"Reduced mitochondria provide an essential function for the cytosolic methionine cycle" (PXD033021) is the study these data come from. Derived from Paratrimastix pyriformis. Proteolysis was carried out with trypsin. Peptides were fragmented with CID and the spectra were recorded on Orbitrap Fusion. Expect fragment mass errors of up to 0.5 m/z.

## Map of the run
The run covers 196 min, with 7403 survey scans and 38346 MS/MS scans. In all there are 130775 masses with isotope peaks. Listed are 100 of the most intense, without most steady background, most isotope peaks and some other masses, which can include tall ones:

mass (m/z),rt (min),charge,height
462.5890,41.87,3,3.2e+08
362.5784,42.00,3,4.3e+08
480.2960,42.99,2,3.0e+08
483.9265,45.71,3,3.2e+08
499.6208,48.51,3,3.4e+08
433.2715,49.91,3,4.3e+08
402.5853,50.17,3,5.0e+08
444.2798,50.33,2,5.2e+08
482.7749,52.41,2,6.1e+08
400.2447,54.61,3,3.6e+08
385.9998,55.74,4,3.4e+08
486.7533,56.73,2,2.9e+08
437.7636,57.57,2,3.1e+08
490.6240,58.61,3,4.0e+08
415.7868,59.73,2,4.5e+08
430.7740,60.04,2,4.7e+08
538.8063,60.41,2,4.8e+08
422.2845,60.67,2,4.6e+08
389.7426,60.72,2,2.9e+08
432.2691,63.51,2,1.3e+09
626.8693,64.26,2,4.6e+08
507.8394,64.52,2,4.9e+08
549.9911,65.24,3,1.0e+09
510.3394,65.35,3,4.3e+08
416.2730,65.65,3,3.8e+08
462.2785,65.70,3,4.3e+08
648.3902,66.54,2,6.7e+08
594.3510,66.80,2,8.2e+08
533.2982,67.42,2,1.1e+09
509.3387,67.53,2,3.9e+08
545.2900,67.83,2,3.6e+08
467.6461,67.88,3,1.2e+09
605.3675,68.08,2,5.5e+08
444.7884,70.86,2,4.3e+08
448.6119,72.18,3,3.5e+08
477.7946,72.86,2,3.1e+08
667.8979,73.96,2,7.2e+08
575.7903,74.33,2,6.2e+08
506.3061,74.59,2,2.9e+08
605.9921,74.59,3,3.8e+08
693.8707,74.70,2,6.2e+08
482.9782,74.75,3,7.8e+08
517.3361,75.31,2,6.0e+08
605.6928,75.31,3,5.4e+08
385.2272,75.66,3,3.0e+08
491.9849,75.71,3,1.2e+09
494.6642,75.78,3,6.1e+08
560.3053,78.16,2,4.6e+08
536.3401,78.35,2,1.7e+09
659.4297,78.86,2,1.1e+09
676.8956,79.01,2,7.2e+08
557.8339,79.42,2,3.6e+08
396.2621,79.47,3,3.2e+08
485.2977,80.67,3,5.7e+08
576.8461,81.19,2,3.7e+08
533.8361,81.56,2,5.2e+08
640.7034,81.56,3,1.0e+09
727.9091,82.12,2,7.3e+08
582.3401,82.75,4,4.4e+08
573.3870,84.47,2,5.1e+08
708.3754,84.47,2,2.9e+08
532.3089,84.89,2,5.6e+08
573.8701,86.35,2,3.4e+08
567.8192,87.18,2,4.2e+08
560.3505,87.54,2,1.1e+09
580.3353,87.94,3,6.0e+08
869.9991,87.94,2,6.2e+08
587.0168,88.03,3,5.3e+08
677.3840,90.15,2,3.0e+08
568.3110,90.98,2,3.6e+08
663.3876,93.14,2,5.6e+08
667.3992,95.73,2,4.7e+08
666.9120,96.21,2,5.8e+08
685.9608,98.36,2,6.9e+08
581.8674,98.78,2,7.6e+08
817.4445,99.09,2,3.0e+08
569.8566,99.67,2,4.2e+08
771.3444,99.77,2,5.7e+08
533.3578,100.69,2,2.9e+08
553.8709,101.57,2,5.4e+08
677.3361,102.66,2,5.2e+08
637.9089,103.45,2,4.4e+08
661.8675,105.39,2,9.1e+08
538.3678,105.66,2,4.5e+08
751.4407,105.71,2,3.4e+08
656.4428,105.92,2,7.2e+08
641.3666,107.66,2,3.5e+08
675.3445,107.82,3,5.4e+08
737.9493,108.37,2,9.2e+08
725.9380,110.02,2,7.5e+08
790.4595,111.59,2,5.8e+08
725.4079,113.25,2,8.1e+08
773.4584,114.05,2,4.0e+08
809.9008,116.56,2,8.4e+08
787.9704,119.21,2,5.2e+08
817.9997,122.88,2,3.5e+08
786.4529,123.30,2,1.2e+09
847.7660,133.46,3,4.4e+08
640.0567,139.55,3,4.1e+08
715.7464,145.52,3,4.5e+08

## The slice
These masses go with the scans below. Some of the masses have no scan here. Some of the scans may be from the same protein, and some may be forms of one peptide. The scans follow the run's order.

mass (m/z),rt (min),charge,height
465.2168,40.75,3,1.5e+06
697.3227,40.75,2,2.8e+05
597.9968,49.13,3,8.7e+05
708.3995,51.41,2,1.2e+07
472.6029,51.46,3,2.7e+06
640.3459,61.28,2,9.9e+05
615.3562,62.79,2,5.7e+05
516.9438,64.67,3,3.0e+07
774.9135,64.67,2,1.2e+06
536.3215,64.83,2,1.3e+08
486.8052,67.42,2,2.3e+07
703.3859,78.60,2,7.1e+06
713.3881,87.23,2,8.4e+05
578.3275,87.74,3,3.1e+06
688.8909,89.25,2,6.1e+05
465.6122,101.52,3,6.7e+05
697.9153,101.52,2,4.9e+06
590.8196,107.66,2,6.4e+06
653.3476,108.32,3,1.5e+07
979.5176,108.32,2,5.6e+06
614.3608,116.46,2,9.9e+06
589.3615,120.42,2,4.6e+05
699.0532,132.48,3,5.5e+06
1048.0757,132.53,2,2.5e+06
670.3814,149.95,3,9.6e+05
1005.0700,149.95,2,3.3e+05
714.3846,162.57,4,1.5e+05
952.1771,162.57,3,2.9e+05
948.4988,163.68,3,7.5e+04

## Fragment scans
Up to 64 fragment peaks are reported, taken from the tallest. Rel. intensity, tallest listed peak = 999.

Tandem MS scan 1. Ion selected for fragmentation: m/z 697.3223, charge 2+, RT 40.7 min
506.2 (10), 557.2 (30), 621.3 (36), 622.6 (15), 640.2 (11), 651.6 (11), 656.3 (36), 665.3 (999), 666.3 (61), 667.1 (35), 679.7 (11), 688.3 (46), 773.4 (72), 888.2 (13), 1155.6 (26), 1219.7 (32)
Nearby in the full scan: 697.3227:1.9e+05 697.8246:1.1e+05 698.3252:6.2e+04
Fragment matches:
773.4,y7
506.2,b2
621.3,b3
1219.7,b9
688.3,prec-H2O^2+
Top candidate: (tmt)-M(ox)EDFGAHADR, 90%

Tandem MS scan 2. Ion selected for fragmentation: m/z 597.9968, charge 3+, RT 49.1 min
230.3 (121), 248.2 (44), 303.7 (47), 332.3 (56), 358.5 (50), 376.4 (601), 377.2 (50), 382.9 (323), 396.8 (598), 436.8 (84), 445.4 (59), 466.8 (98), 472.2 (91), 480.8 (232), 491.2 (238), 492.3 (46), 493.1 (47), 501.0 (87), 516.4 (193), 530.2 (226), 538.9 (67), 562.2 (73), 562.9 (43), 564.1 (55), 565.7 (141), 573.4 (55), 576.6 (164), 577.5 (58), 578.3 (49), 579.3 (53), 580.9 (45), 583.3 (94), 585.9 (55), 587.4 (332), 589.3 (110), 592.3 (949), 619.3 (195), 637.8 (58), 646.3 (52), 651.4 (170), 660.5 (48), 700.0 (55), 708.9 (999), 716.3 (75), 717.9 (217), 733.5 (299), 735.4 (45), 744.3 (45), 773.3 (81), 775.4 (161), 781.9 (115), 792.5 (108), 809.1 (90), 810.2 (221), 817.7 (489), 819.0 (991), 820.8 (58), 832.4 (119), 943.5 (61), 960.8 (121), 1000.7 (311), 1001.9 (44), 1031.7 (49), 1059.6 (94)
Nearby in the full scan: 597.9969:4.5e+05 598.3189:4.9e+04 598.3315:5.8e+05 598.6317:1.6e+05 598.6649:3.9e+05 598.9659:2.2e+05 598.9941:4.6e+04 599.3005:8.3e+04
Fragment matches:
376.4,y1
491.2,y2
619.3,y3
733.5,y4
832.4,y5
1000.7,y7
501.0,y7^2+
565.7,y8^2+
303.7,b3^2+
332.3,b4^2+
792.5,b5
396.8,b5^2+
445.4,b6^2+
480.8,b7^2+
1059.6,b8
530.2,b8^2+
587.4,b9^2+
651.4,b10^2+
708.9,b11^2+
589.3,b3-NH3
775.4,b5-NH3
592.3,prec-H2O^3+
377.2,y1 iso1
492.3,y2 iso1
Top candidate: (tmt)-GYRGEPAVNQDK(tmt), 99%

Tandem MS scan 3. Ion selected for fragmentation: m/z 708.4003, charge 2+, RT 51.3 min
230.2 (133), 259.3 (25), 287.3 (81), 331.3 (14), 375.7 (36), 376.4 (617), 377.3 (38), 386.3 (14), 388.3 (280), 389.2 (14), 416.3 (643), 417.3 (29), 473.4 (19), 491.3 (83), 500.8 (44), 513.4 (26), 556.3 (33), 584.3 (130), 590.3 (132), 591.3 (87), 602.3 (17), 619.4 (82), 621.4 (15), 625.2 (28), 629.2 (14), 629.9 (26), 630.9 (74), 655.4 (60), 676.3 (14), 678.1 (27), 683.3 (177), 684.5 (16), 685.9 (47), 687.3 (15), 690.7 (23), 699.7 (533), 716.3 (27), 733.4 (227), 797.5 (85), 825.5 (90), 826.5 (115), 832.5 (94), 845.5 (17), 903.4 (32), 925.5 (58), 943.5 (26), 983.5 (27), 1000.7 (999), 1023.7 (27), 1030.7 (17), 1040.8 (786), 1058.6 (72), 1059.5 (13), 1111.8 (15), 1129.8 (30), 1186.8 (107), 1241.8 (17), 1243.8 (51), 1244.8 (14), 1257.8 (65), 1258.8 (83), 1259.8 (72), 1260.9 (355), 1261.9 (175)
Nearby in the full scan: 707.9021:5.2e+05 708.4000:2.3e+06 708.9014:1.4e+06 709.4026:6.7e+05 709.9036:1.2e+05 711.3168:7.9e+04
Against scan 2, this peptide measures about 376.18 Da lighter. Shared peaks include that scan's y1, y2, y3, y4, y5, y7 and y7^2+. Shifted by that mass: that scan's b5 to 416.3 (b2 here), b8 to 683.3 (b5 here).
Fragment matches:
376.4,y1
491.3,y2
619.4,y3
733.4,y4
832.5,y5
903.4,y6
1000.7,y7
500.8,y7^2+
1129.8,y8
287.3,b1
416.3,b2
513.4,b3
584.3,b4
683.3,b5
797.5,b6
925.5,b7
983.5,y7-NH3
1023.7,b8-NH3
259.3,a1
388.3,a2
655.4,a5
699.7,prec-H2O^2+
377.3,y1 iso1
417.3,b2 iso1
684.5,b5 iso1
Top candidate: (tmt)-GEPAVNQDK(tmt), 99%

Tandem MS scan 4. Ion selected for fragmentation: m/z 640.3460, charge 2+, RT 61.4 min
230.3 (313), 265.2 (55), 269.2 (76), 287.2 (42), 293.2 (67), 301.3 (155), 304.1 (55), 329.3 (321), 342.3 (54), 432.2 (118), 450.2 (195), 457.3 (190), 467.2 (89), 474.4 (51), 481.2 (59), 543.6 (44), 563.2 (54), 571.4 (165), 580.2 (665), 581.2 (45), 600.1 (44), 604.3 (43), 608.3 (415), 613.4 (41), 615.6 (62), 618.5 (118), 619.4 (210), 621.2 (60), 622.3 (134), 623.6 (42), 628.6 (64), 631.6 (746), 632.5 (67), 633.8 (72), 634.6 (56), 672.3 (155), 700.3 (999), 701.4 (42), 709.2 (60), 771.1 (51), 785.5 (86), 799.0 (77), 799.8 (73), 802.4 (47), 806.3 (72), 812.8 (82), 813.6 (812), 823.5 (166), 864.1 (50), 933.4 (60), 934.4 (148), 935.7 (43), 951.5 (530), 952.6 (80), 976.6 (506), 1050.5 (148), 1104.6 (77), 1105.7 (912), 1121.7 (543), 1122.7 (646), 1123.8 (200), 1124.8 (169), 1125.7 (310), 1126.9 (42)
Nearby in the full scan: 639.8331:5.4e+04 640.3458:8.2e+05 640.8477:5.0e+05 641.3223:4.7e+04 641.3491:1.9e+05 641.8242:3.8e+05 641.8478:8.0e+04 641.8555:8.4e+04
Fragment matches:
304.1,y2
467.2,y3
580.2,y4
823.5,y6
951.5,y7
329.3,b1
457.3,b2
571.4,b3
700.3,b4
813.6,b5
976.6,b6
1105.7,b7
287.2,y2-NH3
450.2,y3-NH3
933.4,y7-H2O
934.4,y7-NH3
301.3,a1
785.5,a5
631.6,prec-H2O^2+
581.2,y4 iso1
701.4,b4 iso1
952.6,y7 iso1
Top candidate: (tmt)-VQNEIYER, 99%

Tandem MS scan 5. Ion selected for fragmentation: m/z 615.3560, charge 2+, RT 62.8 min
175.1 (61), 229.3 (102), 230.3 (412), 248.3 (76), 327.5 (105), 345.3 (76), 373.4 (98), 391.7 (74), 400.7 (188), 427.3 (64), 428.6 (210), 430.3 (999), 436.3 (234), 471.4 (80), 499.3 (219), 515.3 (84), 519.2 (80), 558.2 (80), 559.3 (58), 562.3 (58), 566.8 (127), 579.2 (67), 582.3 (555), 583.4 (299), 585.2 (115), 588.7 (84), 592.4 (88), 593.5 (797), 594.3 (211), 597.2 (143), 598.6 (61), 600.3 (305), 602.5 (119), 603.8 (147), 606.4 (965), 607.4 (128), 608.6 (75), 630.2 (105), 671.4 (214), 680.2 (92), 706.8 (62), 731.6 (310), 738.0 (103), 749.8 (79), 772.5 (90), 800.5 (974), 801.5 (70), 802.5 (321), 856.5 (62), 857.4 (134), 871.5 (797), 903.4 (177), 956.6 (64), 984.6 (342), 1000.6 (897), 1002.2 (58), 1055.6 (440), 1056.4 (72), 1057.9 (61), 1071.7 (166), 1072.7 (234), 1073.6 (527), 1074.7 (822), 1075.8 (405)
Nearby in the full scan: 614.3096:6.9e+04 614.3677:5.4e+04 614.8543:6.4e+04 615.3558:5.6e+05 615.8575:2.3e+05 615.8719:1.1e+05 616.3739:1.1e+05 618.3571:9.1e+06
Fragment matches:
175.1,y1
602.5,y5
772.5,y7
515.3,b3
856.5,b6
984.6,b7
1055.6,b8
430.3,a2
956.6,a7
606.4,prec-H2O^2+
1056.4,b8 iso1
Top candidate: (tmt)-LDGIDLQAR, 70%; else anything else, 30%

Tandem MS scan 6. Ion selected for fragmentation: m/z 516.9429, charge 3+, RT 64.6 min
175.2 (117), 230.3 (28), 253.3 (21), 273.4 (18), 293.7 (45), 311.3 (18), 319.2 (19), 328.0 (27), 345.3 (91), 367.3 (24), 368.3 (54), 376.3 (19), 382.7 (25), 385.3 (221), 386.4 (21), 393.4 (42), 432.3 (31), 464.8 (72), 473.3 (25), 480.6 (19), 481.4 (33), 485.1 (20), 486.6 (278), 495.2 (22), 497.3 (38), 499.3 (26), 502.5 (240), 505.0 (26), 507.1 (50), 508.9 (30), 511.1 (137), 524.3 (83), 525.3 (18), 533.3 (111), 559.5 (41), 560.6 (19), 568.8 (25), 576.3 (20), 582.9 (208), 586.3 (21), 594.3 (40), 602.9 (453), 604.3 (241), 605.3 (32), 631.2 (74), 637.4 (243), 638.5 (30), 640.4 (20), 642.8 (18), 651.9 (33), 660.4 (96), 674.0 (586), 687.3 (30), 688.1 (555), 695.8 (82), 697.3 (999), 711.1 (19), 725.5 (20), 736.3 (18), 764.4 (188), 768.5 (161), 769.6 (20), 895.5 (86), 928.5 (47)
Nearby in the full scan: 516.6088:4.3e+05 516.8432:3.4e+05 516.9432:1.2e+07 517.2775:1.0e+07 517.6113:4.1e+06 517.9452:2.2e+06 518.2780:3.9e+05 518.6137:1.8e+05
Fragment matches:
175.2,y1
385.3,y3
328.0,y5^2+
393.4,y6^2+
473.3,y7^2+
508.9,y8^2+
559.5,y9^2+
602.9,y10^2+
345.3,b1
432.3,b2
533.3,b3
604.3,b4
764.4,b5
382.7,b5^2+
895.5,b6
582.9,b8^2+
688.1,b10^2+
368.3,y3-NH3
524.3,y4-NH3
637.4,y5-NH3
768.5,y6-NH3
928.5,y7-NH3
586.3,b4-H2O
511.1,prec-H2O^3+
386.4,y3 iso1
525.3,y4-NH3 iso1
605.3,b4 iso1
638.5,y5-NH3 iso1
769.6,y6-NH3 iso1
Top candidate: (tmt)-DSTAC(cam)MIRPIR, 99%

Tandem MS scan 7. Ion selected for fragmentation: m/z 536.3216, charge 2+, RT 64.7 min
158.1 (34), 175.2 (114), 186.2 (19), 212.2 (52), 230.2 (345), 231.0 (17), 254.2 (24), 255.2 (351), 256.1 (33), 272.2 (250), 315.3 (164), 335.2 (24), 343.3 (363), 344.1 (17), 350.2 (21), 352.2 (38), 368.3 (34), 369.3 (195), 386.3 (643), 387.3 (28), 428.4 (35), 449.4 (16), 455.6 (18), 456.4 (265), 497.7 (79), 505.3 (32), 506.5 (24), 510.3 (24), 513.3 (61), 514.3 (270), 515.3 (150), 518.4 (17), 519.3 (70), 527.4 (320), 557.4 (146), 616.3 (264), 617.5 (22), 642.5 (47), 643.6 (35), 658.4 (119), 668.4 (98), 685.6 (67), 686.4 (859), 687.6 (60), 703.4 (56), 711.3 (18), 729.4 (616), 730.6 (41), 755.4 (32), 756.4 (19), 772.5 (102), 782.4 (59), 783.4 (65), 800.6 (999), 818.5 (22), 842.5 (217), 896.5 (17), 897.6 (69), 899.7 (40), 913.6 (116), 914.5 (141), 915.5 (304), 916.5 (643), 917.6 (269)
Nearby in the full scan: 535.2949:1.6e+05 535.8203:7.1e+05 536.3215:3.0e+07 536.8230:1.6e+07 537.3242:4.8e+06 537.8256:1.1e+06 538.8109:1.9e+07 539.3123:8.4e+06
Fragment matches:
175.2,y1
272.2,y2
386.3,y3
515.3,y4
616.3,y5
729.4,y6
343.3,b1
456.4,b2
557.4,b3
686.4,b4
800.6,b5
897.6,b6
158.1,y1-NH3
254.2,y2-H2O
255.2,y2-NH3
368.3,y3-H2O
369.3,y3-NH3
668.4,b4-H2O
782.4,b5-H2O
783.4,b5-NH3
315.3,a1
428.4,a2
772.5,a5
527.4,prec-H2O^2+
387.3,y3 iso1
617.5,y5 iso1
730.6,y6 iso1
Top candidate: (tmt)-LLTENPR, 98%

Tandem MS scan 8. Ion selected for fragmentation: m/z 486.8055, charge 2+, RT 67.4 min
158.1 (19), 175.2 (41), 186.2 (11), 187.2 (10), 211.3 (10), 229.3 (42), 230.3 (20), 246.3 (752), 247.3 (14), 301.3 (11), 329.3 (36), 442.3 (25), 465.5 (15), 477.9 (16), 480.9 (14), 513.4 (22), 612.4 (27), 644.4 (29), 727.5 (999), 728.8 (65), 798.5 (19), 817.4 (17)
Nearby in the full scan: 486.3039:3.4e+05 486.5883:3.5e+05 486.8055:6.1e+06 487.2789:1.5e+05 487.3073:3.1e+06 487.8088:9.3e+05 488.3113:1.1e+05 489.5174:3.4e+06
Fragment matches:
175.2,y1
246.3,y2
644.4,y6
329.3,b1
513.4,b3
612.4,b4
727.5,b5
798.5,b6
229.3,y2-NH3
301.3,a1
Top candidate: (tmt)-VIAVDAR, 99%

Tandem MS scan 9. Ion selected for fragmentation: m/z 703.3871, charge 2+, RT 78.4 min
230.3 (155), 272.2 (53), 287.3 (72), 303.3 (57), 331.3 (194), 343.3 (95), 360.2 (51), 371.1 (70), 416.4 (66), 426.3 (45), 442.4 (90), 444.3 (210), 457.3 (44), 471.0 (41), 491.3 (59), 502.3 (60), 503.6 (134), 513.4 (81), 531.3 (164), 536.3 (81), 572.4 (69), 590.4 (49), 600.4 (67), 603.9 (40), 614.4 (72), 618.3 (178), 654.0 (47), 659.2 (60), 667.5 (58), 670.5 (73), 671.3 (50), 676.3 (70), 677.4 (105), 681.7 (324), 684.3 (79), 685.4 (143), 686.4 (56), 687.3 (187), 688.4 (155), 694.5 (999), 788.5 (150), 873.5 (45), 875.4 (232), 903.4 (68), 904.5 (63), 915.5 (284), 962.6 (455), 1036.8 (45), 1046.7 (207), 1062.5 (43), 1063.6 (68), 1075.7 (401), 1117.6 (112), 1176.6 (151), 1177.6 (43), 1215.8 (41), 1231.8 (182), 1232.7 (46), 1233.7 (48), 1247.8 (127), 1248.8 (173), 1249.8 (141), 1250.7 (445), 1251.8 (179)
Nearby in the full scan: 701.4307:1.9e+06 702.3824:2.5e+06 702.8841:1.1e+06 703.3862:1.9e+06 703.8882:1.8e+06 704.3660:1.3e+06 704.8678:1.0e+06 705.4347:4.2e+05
Fragment matches:
360.2,y3
491.3,y4
788.5,y7
875.4,y8
962.6,y9
1075.7,y10
331.3,b1
444.3,b2
531.3,b3
618.3,b4
915.5,b7
1046.7,b8
1117.6,b9
1231.8,b10
272.2,y2-NH3
343.3,y3-NH3
684.3,y6-NH3
426.3,b2-H2O
513.4,b3-H2O
600.4,b4-H2O
687.3,b5-H2O
303.3,a1
416.4,a2
503.6,a3
590.4,a4
677.4,a5
694.5,prec-H2O^2+
1232.7,b10 iso1
Top candidate: (tmt)-TLSSSPLMANR, 99%

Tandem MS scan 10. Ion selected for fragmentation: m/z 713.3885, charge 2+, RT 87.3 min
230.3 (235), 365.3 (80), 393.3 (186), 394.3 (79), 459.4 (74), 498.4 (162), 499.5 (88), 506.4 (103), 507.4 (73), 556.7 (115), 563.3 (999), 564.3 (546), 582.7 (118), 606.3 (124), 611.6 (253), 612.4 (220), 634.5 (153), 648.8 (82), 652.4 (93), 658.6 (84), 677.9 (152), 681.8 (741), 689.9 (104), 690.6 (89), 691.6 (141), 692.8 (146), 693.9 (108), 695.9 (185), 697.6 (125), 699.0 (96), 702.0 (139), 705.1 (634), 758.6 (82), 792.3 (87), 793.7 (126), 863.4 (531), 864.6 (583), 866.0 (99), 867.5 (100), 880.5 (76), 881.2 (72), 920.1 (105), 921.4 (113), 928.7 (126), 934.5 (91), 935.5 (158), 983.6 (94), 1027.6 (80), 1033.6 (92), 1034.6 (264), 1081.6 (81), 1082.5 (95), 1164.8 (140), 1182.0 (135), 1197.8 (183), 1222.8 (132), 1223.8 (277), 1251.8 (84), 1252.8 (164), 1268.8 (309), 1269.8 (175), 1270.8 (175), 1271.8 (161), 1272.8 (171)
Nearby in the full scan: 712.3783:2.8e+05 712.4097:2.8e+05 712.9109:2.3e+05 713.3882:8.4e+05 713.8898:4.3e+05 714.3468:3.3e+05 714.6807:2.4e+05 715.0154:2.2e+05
Fragment matches:
563.3,y5
792.3,y7
1033.6,y9
393.3,b1
506.4,b2
634.5,b3
863.4,b5
934.5,b6
1081.6,b7
1251.8,b9
365.3,a1
606.3,a3
Top candidate: (tmt)-YLQNDAFVAR, 99%

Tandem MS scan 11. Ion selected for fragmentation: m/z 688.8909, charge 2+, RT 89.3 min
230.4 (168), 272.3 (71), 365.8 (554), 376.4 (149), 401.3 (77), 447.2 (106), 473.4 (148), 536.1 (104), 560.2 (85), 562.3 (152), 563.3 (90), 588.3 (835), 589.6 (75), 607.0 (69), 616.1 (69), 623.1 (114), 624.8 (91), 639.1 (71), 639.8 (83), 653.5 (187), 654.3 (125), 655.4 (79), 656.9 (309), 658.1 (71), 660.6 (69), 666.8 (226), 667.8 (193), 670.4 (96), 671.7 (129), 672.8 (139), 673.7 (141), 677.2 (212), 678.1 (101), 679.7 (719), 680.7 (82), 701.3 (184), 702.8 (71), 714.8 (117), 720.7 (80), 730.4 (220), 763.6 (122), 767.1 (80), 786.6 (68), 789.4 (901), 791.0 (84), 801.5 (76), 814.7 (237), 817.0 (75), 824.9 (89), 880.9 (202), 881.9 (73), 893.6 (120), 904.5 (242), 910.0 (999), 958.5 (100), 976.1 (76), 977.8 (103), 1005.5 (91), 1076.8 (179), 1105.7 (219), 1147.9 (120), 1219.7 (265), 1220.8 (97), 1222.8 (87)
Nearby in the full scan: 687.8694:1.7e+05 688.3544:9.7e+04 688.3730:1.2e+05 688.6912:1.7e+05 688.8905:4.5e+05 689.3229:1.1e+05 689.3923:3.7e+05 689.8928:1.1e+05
Fragment matches:
272.3,y2
789.4,y6
904.5,y7
1005.5,y8
1076.8,y9
473.4,b3
588.3,b4
701.3,b5
814.7,b6
977.8,b7
1105.7,b8
786.6,a6
679.7,prec-H2O^2+
Top candidate: (tmt)-AATDLLYQPR, 99%

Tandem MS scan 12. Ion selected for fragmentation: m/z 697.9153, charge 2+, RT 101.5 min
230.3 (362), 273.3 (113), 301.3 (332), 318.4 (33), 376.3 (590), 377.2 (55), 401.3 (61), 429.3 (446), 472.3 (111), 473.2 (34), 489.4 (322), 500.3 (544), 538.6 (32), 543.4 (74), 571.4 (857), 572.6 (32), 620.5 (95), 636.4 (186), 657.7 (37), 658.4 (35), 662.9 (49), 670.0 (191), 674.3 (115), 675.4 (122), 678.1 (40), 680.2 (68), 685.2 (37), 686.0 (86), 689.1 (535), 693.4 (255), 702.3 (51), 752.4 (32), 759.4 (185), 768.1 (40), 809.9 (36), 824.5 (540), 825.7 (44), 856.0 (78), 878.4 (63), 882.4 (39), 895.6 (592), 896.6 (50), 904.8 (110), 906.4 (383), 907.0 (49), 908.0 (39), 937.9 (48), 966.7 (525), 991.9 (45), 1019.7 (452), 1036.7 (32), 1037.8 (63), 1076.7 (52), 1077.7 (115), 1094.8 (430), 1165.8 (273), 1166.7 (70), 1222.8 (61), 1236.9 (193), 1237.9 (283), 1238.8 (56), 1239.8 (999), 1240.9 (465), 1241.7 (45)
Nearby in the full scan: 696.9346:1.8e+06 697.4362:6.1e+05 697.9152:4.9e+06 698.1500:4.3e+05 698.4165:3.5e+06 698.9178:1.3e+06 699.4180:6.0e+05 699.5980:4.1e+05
Fragment matches:
376.3,y1
489.4,y2
636.4,y3
693.4,y4
824.5,y5
895.6,y6
966.7,y7
1094.8,y8
301.3,b1
429.3,b2
500.3,b3
571.4,b4
702.3,b5
759.4,b6
906.4,b7
1019.7,b8
675.4,y4-H2O
1077.7,y8-NH3
273.3,a1
401.3,a2
472.3,a3 or y2-NH3
689.1,prec-H2O^2+
377.2,y1 iso1
825.7,y5 iso1
896.6,y6 iso1
Top candidate: (tmt)-AQAAMGFLK(tmt), 99%

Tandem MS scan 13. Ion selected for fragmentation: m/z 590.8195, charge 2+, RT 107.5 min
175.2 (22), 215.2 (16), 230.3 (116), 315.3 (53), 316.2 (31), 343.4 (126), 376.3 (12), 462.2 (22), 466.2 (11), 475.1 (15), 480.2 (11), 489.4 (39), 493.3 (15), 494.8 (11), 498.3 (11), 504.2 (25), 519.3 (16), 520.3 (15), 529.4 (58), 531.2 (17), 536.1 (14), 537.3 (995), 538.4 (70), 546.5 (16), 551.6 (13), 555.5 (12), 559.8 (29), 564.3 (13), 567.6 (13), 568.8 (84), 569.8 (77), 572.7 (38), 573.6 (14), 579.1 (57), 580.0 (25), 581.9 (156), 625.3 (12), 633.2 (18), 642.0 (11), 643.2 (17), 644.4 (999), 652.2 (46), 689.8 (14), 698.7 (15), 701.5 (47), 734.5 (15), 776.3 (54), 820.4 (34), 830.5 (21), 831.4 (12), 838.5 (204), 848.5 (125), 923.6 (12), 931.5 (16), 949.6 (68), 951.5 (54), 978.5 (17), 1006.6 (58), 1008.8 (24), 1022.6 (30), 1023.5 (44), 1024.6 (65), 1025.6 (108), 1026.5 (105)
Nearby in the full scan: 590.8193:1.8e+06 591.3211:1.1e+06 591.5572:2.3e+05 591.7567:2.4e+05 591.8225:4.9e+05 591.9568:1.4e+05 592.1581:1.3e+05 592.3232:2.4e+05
Fragment matches:
175.2,y1
537.3,y5
652.2,y6
838.5,y7
343.4,b1
529.4,b2
644.4,b3
701.5,b4
848.5,b5
949.6,b6
1006.6,b7
820.4,y7-H2O
830.5,b5-H2O
581.9,prec-H2O^2+
538.4,y5 iso1
831.4,b5-H2O iso1
Top candidate: (tmt)-LWDGFTGR, 99%

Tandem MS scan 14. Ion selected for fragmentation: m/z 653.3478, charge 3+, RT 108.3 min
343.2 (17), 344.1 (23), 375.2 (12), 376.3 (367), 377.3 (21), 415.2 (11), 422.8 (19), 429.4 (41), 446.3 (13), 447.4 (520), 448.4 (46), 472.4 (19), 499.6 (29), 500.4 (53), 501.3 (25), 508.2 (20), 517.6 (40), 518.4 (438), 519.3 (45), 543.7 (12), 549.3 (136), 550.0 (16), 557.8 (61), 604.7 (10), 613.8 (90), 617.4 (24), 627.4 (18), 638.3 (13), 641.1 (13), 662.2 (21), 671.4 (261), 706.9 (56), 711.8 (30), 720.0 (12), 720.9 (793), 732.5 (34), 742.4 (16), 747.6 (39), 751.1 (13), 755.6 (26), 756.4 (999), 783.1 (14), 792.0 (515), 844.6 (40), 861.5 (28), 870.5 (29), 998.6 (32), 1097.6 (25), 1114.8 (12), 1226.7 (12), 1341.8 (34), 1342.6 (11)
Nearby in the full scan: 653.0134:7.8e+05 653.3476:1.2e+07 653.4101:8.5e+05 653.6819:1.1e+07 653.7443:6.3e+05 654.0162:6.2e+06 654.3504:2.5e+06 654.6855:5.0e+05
Fragment matches:
376.3,y1
447.4,y2
518.4,y3
617.4,y4
732.5,y5
861.5,y6
870.5,b5
998.6,b6
1097.6,b7
549.3,b7^2+
613.8,b8^2+
1341.8,b9
671.4,b9^2+
720.9,b10^2+
756.4,b11^2+
792.0,b12^2+
429.4,y2-H2O
500.4,y3-H2O
662.2,b9-H2O^2+
711.8,b10-H2O^2+
747.6,b11-H2O^2+
377.3,y1 iso1
448.4,y2 iso1
519.3,y3 iso1
1342.6,b9 iso1
Top candidate: (tmt)-DYFSQQVEDVAAK(tmt), 99%

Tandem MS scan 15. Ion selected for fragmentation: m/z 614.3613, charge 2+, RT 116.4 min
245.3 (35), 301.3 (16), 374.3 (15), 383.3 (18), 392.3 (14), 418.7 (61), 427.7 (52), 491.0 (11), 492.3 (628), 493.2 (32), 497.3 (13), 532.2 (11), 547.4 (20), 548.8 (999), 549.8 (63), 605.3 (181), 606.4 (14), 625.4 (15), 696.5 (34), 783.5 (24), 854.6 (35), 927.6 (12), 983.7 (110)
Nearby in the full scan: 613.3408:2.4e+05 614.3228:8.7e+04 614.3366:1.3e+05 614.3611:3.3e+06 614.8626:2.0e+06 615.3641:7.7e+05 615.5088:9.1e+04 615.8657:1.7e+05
Fragment matches:
245.3,y2
374.3,y3
301.3,b1
625.4,b4
696.5,b5
783.5,b6
854.6,b7
983.7,b8
605.3,prec-H2O^2+
Top candidate: (tmt)-APVQASAELL, 99%

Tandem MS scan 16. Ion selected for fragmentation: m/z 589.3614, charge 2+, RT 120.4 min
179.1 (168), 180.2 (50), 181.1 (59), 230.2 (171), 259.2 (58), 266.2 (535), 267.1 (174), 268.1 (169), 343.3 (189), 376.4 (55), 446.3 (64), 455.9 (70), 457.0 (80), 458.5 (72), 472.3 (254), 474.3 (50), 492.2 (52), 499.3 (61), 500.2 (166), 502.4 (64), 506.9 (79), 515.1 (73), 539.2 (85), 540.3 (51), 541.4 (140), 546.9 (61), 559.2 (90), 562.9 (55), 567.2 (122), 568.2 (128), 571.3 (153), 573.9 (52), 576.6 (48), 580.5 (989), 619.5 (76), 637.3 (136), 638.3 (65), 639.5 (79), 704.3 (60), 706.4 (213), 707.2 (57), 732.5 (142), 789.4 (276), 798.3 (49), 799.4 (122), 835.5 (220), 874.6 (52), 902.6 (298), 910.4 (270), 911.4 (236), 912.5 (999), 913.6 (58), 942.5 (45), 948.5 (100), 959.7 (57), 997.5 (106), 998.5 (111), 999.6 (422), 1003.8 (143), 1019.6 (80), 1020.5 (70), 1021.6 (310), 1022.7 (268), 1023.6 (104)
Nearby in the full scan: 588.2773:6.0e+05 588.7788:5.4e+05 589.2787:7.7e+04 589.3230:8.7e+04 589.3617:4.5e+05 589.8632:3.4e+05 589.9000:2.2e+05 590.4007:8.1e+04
Fragment matches:
446.3,y4
706.4,y6
835.5,y7
343.3,b1
472.3,b2
619.5,b3
732.5,b4
789.4,b5
902.6,b6
541.4,y5-H2O
874.6,a6
580.5,prec-H2O^2+
707.2,y6 iso1
Top candidate: (tmt)-LEFLGITR, 99%

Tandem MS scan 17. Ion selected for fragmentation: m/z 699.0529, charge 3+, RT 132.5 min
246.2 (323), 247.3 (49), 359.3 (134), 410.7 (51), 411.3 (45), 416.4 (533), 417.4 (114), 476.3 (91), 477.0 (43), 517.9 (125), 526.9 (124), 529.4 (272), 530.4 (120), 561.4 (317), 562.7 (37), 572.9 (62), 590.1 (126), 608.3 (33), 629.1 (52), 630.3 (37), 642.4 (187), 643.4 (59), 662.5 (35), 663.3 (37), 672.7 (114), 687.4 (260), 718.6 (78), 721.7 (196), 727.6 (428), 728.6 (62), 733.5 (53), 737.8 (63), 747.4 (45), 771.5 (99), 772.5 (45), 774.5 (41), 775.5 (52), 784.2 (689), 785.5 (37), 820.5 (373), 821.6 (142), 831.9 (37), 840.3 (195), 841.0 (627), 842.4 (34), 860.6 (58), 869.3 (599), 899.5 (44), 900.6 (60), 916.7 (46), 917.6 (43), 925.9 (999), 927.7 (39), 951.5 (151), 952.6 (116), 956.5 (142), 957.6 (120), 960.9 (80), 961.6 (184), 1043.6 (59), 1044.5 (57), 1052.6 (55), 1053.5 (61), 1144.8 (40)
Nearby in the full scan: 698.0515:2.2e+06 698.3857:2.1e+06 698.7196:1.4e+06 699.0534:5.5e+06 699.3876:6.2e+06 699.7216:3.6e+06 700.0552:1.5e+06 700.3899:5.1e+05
Fragment matches:
246.2,y2
359.3,y3
416.4,y4
529.4,y5
642.4,y6
771.5,y7
899.5,y8
956.5,y9
1043.6,y10
1144.8,y11
572.9,y11^2+
608.3,b3
820.5,b5
951.5,b6
476.3,b6^2+
1052.6,b7
526.9,b7^2+
727.6,b11^2+
784.2,b12^2+
869.3,b14^2+
925.9,b15^2+
960.9,b16^2+
561.4,b8-H2O^2+
590.1,b9-H2O^2+
417.4,y4 iso1
530.4,y5 iso1
643.4,y6 iso1
772.5,y7 iso1
821.6,b5 iso1
952.6,b6 iso1
Top candidate: (tmt)-NYTLVMTSGQEIIGIAR, 99%

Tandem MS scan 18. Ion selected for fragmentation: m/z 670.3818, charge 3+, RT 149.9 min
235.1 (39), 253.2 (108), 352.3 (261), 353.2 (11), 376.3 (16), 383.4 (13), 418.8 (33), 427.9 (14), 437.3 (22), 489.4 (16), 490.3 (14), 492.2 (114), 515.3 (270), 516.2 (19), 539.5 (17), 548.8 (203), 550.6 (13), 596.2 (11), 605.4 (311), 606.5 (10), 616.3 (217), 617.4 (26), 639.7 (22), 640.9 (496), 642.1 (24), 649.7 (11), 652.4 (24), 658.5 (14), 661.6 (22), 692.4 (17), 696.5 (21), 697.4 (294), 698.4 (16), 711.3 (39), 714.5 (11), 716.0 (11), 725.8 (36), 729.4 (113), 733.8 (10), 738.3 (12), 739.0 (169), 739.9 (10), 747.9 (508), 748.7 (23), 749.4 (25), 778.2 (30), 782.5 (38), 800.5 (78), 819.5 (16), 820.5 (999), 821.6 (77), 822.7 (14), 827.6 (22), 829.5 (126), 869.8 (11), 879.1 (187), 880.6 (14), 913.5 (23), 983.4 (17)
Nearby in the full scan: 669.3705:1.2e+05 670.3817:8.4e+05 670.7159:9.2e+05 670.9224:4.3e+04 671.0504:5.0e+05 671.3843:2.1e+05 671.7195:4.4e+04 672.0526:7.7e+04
Fragment matches:
253.2,y2
352.3,y3
515.3,y4
616.3,y5
729.4,y6
800.5,y7
913.5,y8
696.5,b5
492.2,b8^2+
548.8,b9^2+
605.4,b10^2+
640.9,b11^2+
697.4,b12^2+
747.9,b13^2+
829.5,b14^2+
879.1,b15^2+
235.1,y2-H2O
711.3,y6-H2O
782.5,y7-H2O
739.0,b13-H2O^2+
820.5,b14-H2O^2+
353.2,y3 iso1
516.2,y4 iso1
617.4,y5 iso1
Top candidate: (tmt)-APVQASAELLALTYVPH, 99%

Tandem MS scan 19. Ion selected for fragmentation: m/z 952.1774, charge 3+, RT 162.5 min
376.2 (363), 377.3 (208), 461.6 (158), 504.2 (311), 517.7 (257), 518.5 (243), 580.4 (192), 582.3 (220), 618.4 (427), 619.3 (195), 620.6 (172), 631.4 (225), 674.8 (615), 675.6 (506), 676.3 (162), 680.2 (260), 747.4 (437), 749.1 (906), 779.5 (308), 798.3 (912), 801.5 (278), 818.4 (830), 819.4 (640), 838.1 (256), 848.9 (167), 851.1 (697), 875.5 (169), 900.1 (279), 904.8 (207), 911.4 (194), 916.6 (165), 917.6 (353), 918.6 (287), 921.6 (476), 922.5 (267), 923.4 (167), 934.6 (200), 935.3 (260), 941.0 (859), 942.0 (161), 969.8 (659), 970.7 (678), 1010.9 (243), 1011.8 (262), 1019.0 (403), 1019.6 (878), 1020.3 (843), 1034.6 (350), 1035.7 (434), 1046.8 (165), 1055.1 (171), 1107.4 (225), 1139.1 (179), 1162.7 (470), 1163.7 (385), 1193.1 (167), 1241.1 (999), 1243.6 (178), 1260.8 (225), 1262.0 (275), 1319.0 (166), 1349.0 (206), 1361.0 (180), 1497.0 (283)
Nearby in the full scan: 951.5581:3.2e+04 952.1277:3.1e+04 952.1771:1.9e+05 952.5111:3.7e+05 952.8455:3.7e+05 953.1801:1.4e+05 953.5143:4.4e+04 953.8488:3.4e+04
Fragment matches:
376.2,y1
504.2,y2
618.4,y3
747.4,y4
818.4,y5
917.6,y6
580.4,y8^2+
1260.8,y9
911.4,y13^2+
1139.1,y18^2+
779.5,b5
921.6,b7
1034.6,b8
1162.7,b9
674.8,b10^2+
798.3,b12^2+
848.9,b13^2+
969.8,b15^2+
1019.0,b16^2+
801.5,y5-NH3
1243.6,y9-NH3
838.1,y12-H2O^2+
680.2,b4 or y10^2+
619.3,y3 iso1
922.5,b7 iso1
1163.7,b9 iso1
Top candidate: (tmt)-DYATVAALQWFVTNQVAENQK(tmt), 99%

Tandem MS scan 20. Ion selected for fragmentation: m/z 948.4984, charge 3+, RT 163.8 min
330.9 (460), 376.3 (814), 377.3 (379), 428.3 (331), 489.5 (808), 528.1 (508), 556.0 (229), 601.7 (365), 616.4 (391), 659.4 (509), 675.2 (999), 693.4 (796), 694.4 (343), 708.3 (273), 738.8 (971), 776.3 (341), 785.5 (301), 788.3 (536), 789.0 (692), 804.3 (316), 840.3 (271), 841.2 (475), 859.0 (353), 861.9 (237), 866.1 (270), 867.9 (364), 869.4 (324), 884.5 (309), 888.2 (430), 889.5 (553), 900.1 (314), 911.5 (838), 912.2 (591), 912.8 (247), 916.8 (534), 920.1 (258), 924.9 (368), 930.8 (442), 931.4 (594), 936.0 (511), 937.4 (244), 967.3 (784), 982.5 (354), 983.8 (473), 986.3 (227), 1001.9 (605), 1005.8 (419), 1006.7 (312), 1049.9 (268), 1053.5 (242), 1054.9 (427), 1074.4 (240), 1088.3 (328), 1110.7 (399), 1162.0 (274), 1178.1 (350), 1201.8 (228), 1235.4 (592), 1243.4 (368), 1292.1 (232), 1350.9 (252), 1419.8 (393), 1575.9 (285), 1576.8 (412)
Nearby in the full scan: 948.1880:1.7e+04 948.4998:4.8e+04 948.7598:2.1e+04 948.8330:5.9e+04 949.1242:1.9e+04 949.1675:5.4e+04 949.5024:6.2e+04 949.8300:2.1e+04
Against scan 12, this peptide measures about 1448.66 Da heavier. Recurring here: that scan's y1, y2 and y4.
Fragment matches:
376.3,y1
489.5,y2
693.4,y4
840.3,y5
911.5,y6
982.5,y7
1110.7,y8
556.0,y8^2+
616.4,b4
1201.8,b10
1419.8,b12
738.8,b13^2+
1575.9,b14
788.3,b14^2+
867.9,b16^2+
967.3,b18^2+
1178.1,b22^2+
986.3,y17-H2O^2+
931.4,b17^2+ or y16^2+
694.4,y4 iso1
Top candidate: (tmt)-GDDVPAAQAFFAGVSAQAAM(ox)GFLK(tmt), 99%

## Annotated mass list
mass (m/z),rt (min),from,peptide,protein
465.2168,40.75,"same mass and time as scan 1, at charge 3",(tmt)-M(ox)EDFGAHADR,COP9 signalosome complex subunit 5 (A0ABQ8U5U2)
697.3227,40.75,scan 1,(tmt)-M(ox)EDFGAHADR,COP9 signalosome complex subunit 5 (A0ABQ8U5U2)
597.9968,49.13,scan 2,(tmt)-GYRGEPAVNQDK(tmt),Acetyl-CoA synthetase (A0ABQ8UIG0)
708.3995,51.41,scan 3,(tmt)-GEPAVNQDK(tmt),Acetyl-CoA synthetase (A0ABQ8UIG0)
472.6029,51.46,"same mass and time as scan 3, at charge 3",(tmt)-GEPAVNQDK(tmt),Acetyl-CoA synthetase (A0ABQ8UIG0)
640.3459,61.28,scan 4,(tmt)-VQNEIYER,Protein GAMETE EXPRESSED 1 (A0ABQ8UMH1)
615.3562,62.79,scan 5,(tmt)-LDGIDLQAR (uncertain),"COP9 signalosome complex subunit 5 (A0ABQ8U5U2), if the peptide is right"
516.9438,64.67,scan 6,(tmt)-DSTAC(cam)MIRPIR,Acetyl-CoA synthetase (A0ABQ8UIG0)
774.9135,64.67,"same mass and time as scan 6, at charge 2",(tmt)-DSTAC(cam)MIRPIR,Acetyl-CoA synthetase (A0ABQ8UIG0)
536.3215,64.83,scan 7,(tmt)-LLTENPR,Acetyl-CoA synthetase (A0ABQ8UIG0)
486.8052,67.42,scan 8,(tmt)-VIAVDAR,Acetyl-CoA synthetase (A0ABQ8UIG0)
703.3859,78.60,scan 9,(tmt)-TLSSSPLMANR,COP9 signalosome complex subunit 5 (A0ABQ8U5U2)
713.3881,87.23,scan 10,(tmt)-YLQNDAFVAR,Protein GAMETE EXPRESSED 1 (A0ABQ8UMH1)
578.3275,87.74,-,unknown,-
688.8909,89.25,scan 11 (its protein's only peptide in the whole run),(tmt)-AATDLLYQPR,Uncharacterized protein (A0ABQ8UUZ2) (rests on one peptide)
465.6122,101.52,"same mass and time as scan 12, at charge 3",(tmt)-AQAAMGFLK(tmt),Acetyl-CoA synthetase (A0ABQ8UIG0)
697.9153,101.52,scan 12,(tmt)-AQAAMGFLK(tmt),Acetyl-CoA synthetase (A0ABQ8UIG0)
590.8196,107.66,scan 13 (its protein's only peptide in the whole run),(tmt)-LWDGFTGR,Notchless protein (A0ABQ8UX47) (rests on one peptide)
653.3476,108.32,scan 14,(tmt)-DYFSQQVEDVAAK(tmt),COP9 signalosome complex subunit 5 (A0ABQ8U5U2)
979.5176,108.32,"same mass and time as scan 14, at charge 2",(tmt)-DYFSQQVEDVAAK(tmt),COP9 signalosome complex subunit 5 (A0ABQ8U5U2)
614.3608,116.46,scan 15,(tmt)-APVQASAELL,Acetyl-CoA synthetase (A0ABQ8UIG0)
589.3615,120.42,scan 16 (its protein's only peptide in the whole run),(tmt)-LEFLGITR,Leucine Rich Repeat family protein (A0ABQ8US86) (rests on one peptide)
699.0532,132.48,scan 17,(tmt)-NYTLVMTSGQEIIGIAR,Acetyl-CoA synthetase (A0ABQ8UIG0)
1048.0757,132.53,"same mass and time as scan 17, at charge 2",(tmt)-NYTLVMTSGQEIIGIAR,Acetyl-CoA synthetase (A0ABQ8UIG0)
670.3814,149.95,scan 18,(tmt)-APVQASAELLALTYVPH,Acetyl-CoA synthetase (A0ABQ8UIG0)
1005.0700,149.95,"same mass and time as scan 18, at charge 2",(tmt)-APVQASAELLALTYVPH,Acetyl-CoA synthetase (A0ABQ8UIG0)
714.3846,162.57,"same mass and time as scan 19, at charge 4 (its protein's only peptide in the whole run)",(tmt)-DYATVAALQWFVTNQVAENQK(tmt),Ferritin (A0ABQ8UNK0) (rests on one peptide)
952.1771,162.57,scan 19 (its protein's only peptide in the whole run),(tmt)-DYATVAALQWFVTNQVAENQK(tmt),Ferritin (A0ABQ8UNK0) (rests on one peptide)
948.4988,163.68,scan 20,(tmt)-GDDVPAAQAFFAGVSAQAAM(ox)GFLK(tmt),Acetyl-CoA synthetase (A0ABQ8UIG0)

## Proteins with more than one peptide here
- Scans 1, 9 and 14: 3 peptides of COP9 signalosome complex subunit 5 (PAPYR_10535, A0ABQ8U5U2). These scans cover residues 194-203 and 232-255 of its 306 residues. Scan 5 may belong here too.
- Scans 2, 3, 6, 7, 8, 12, 15, 17, 18 and 20: 10 peptides of Acetyl-CoA synthetase (PAPYR_6378, A0ABQ8UIG0). These scans cover residues 653-664, 675-681, 697-703, 736-770, 792-808 and 885-901 of its 901 residues.
- Scans 4 and 10: 2 peptides of Protein GAMETE EXPRESSED 1 (PAPYR_3378, A0ABQ8UMH1). These scans cover residues 85-94 and 323-330 of its 516 residues.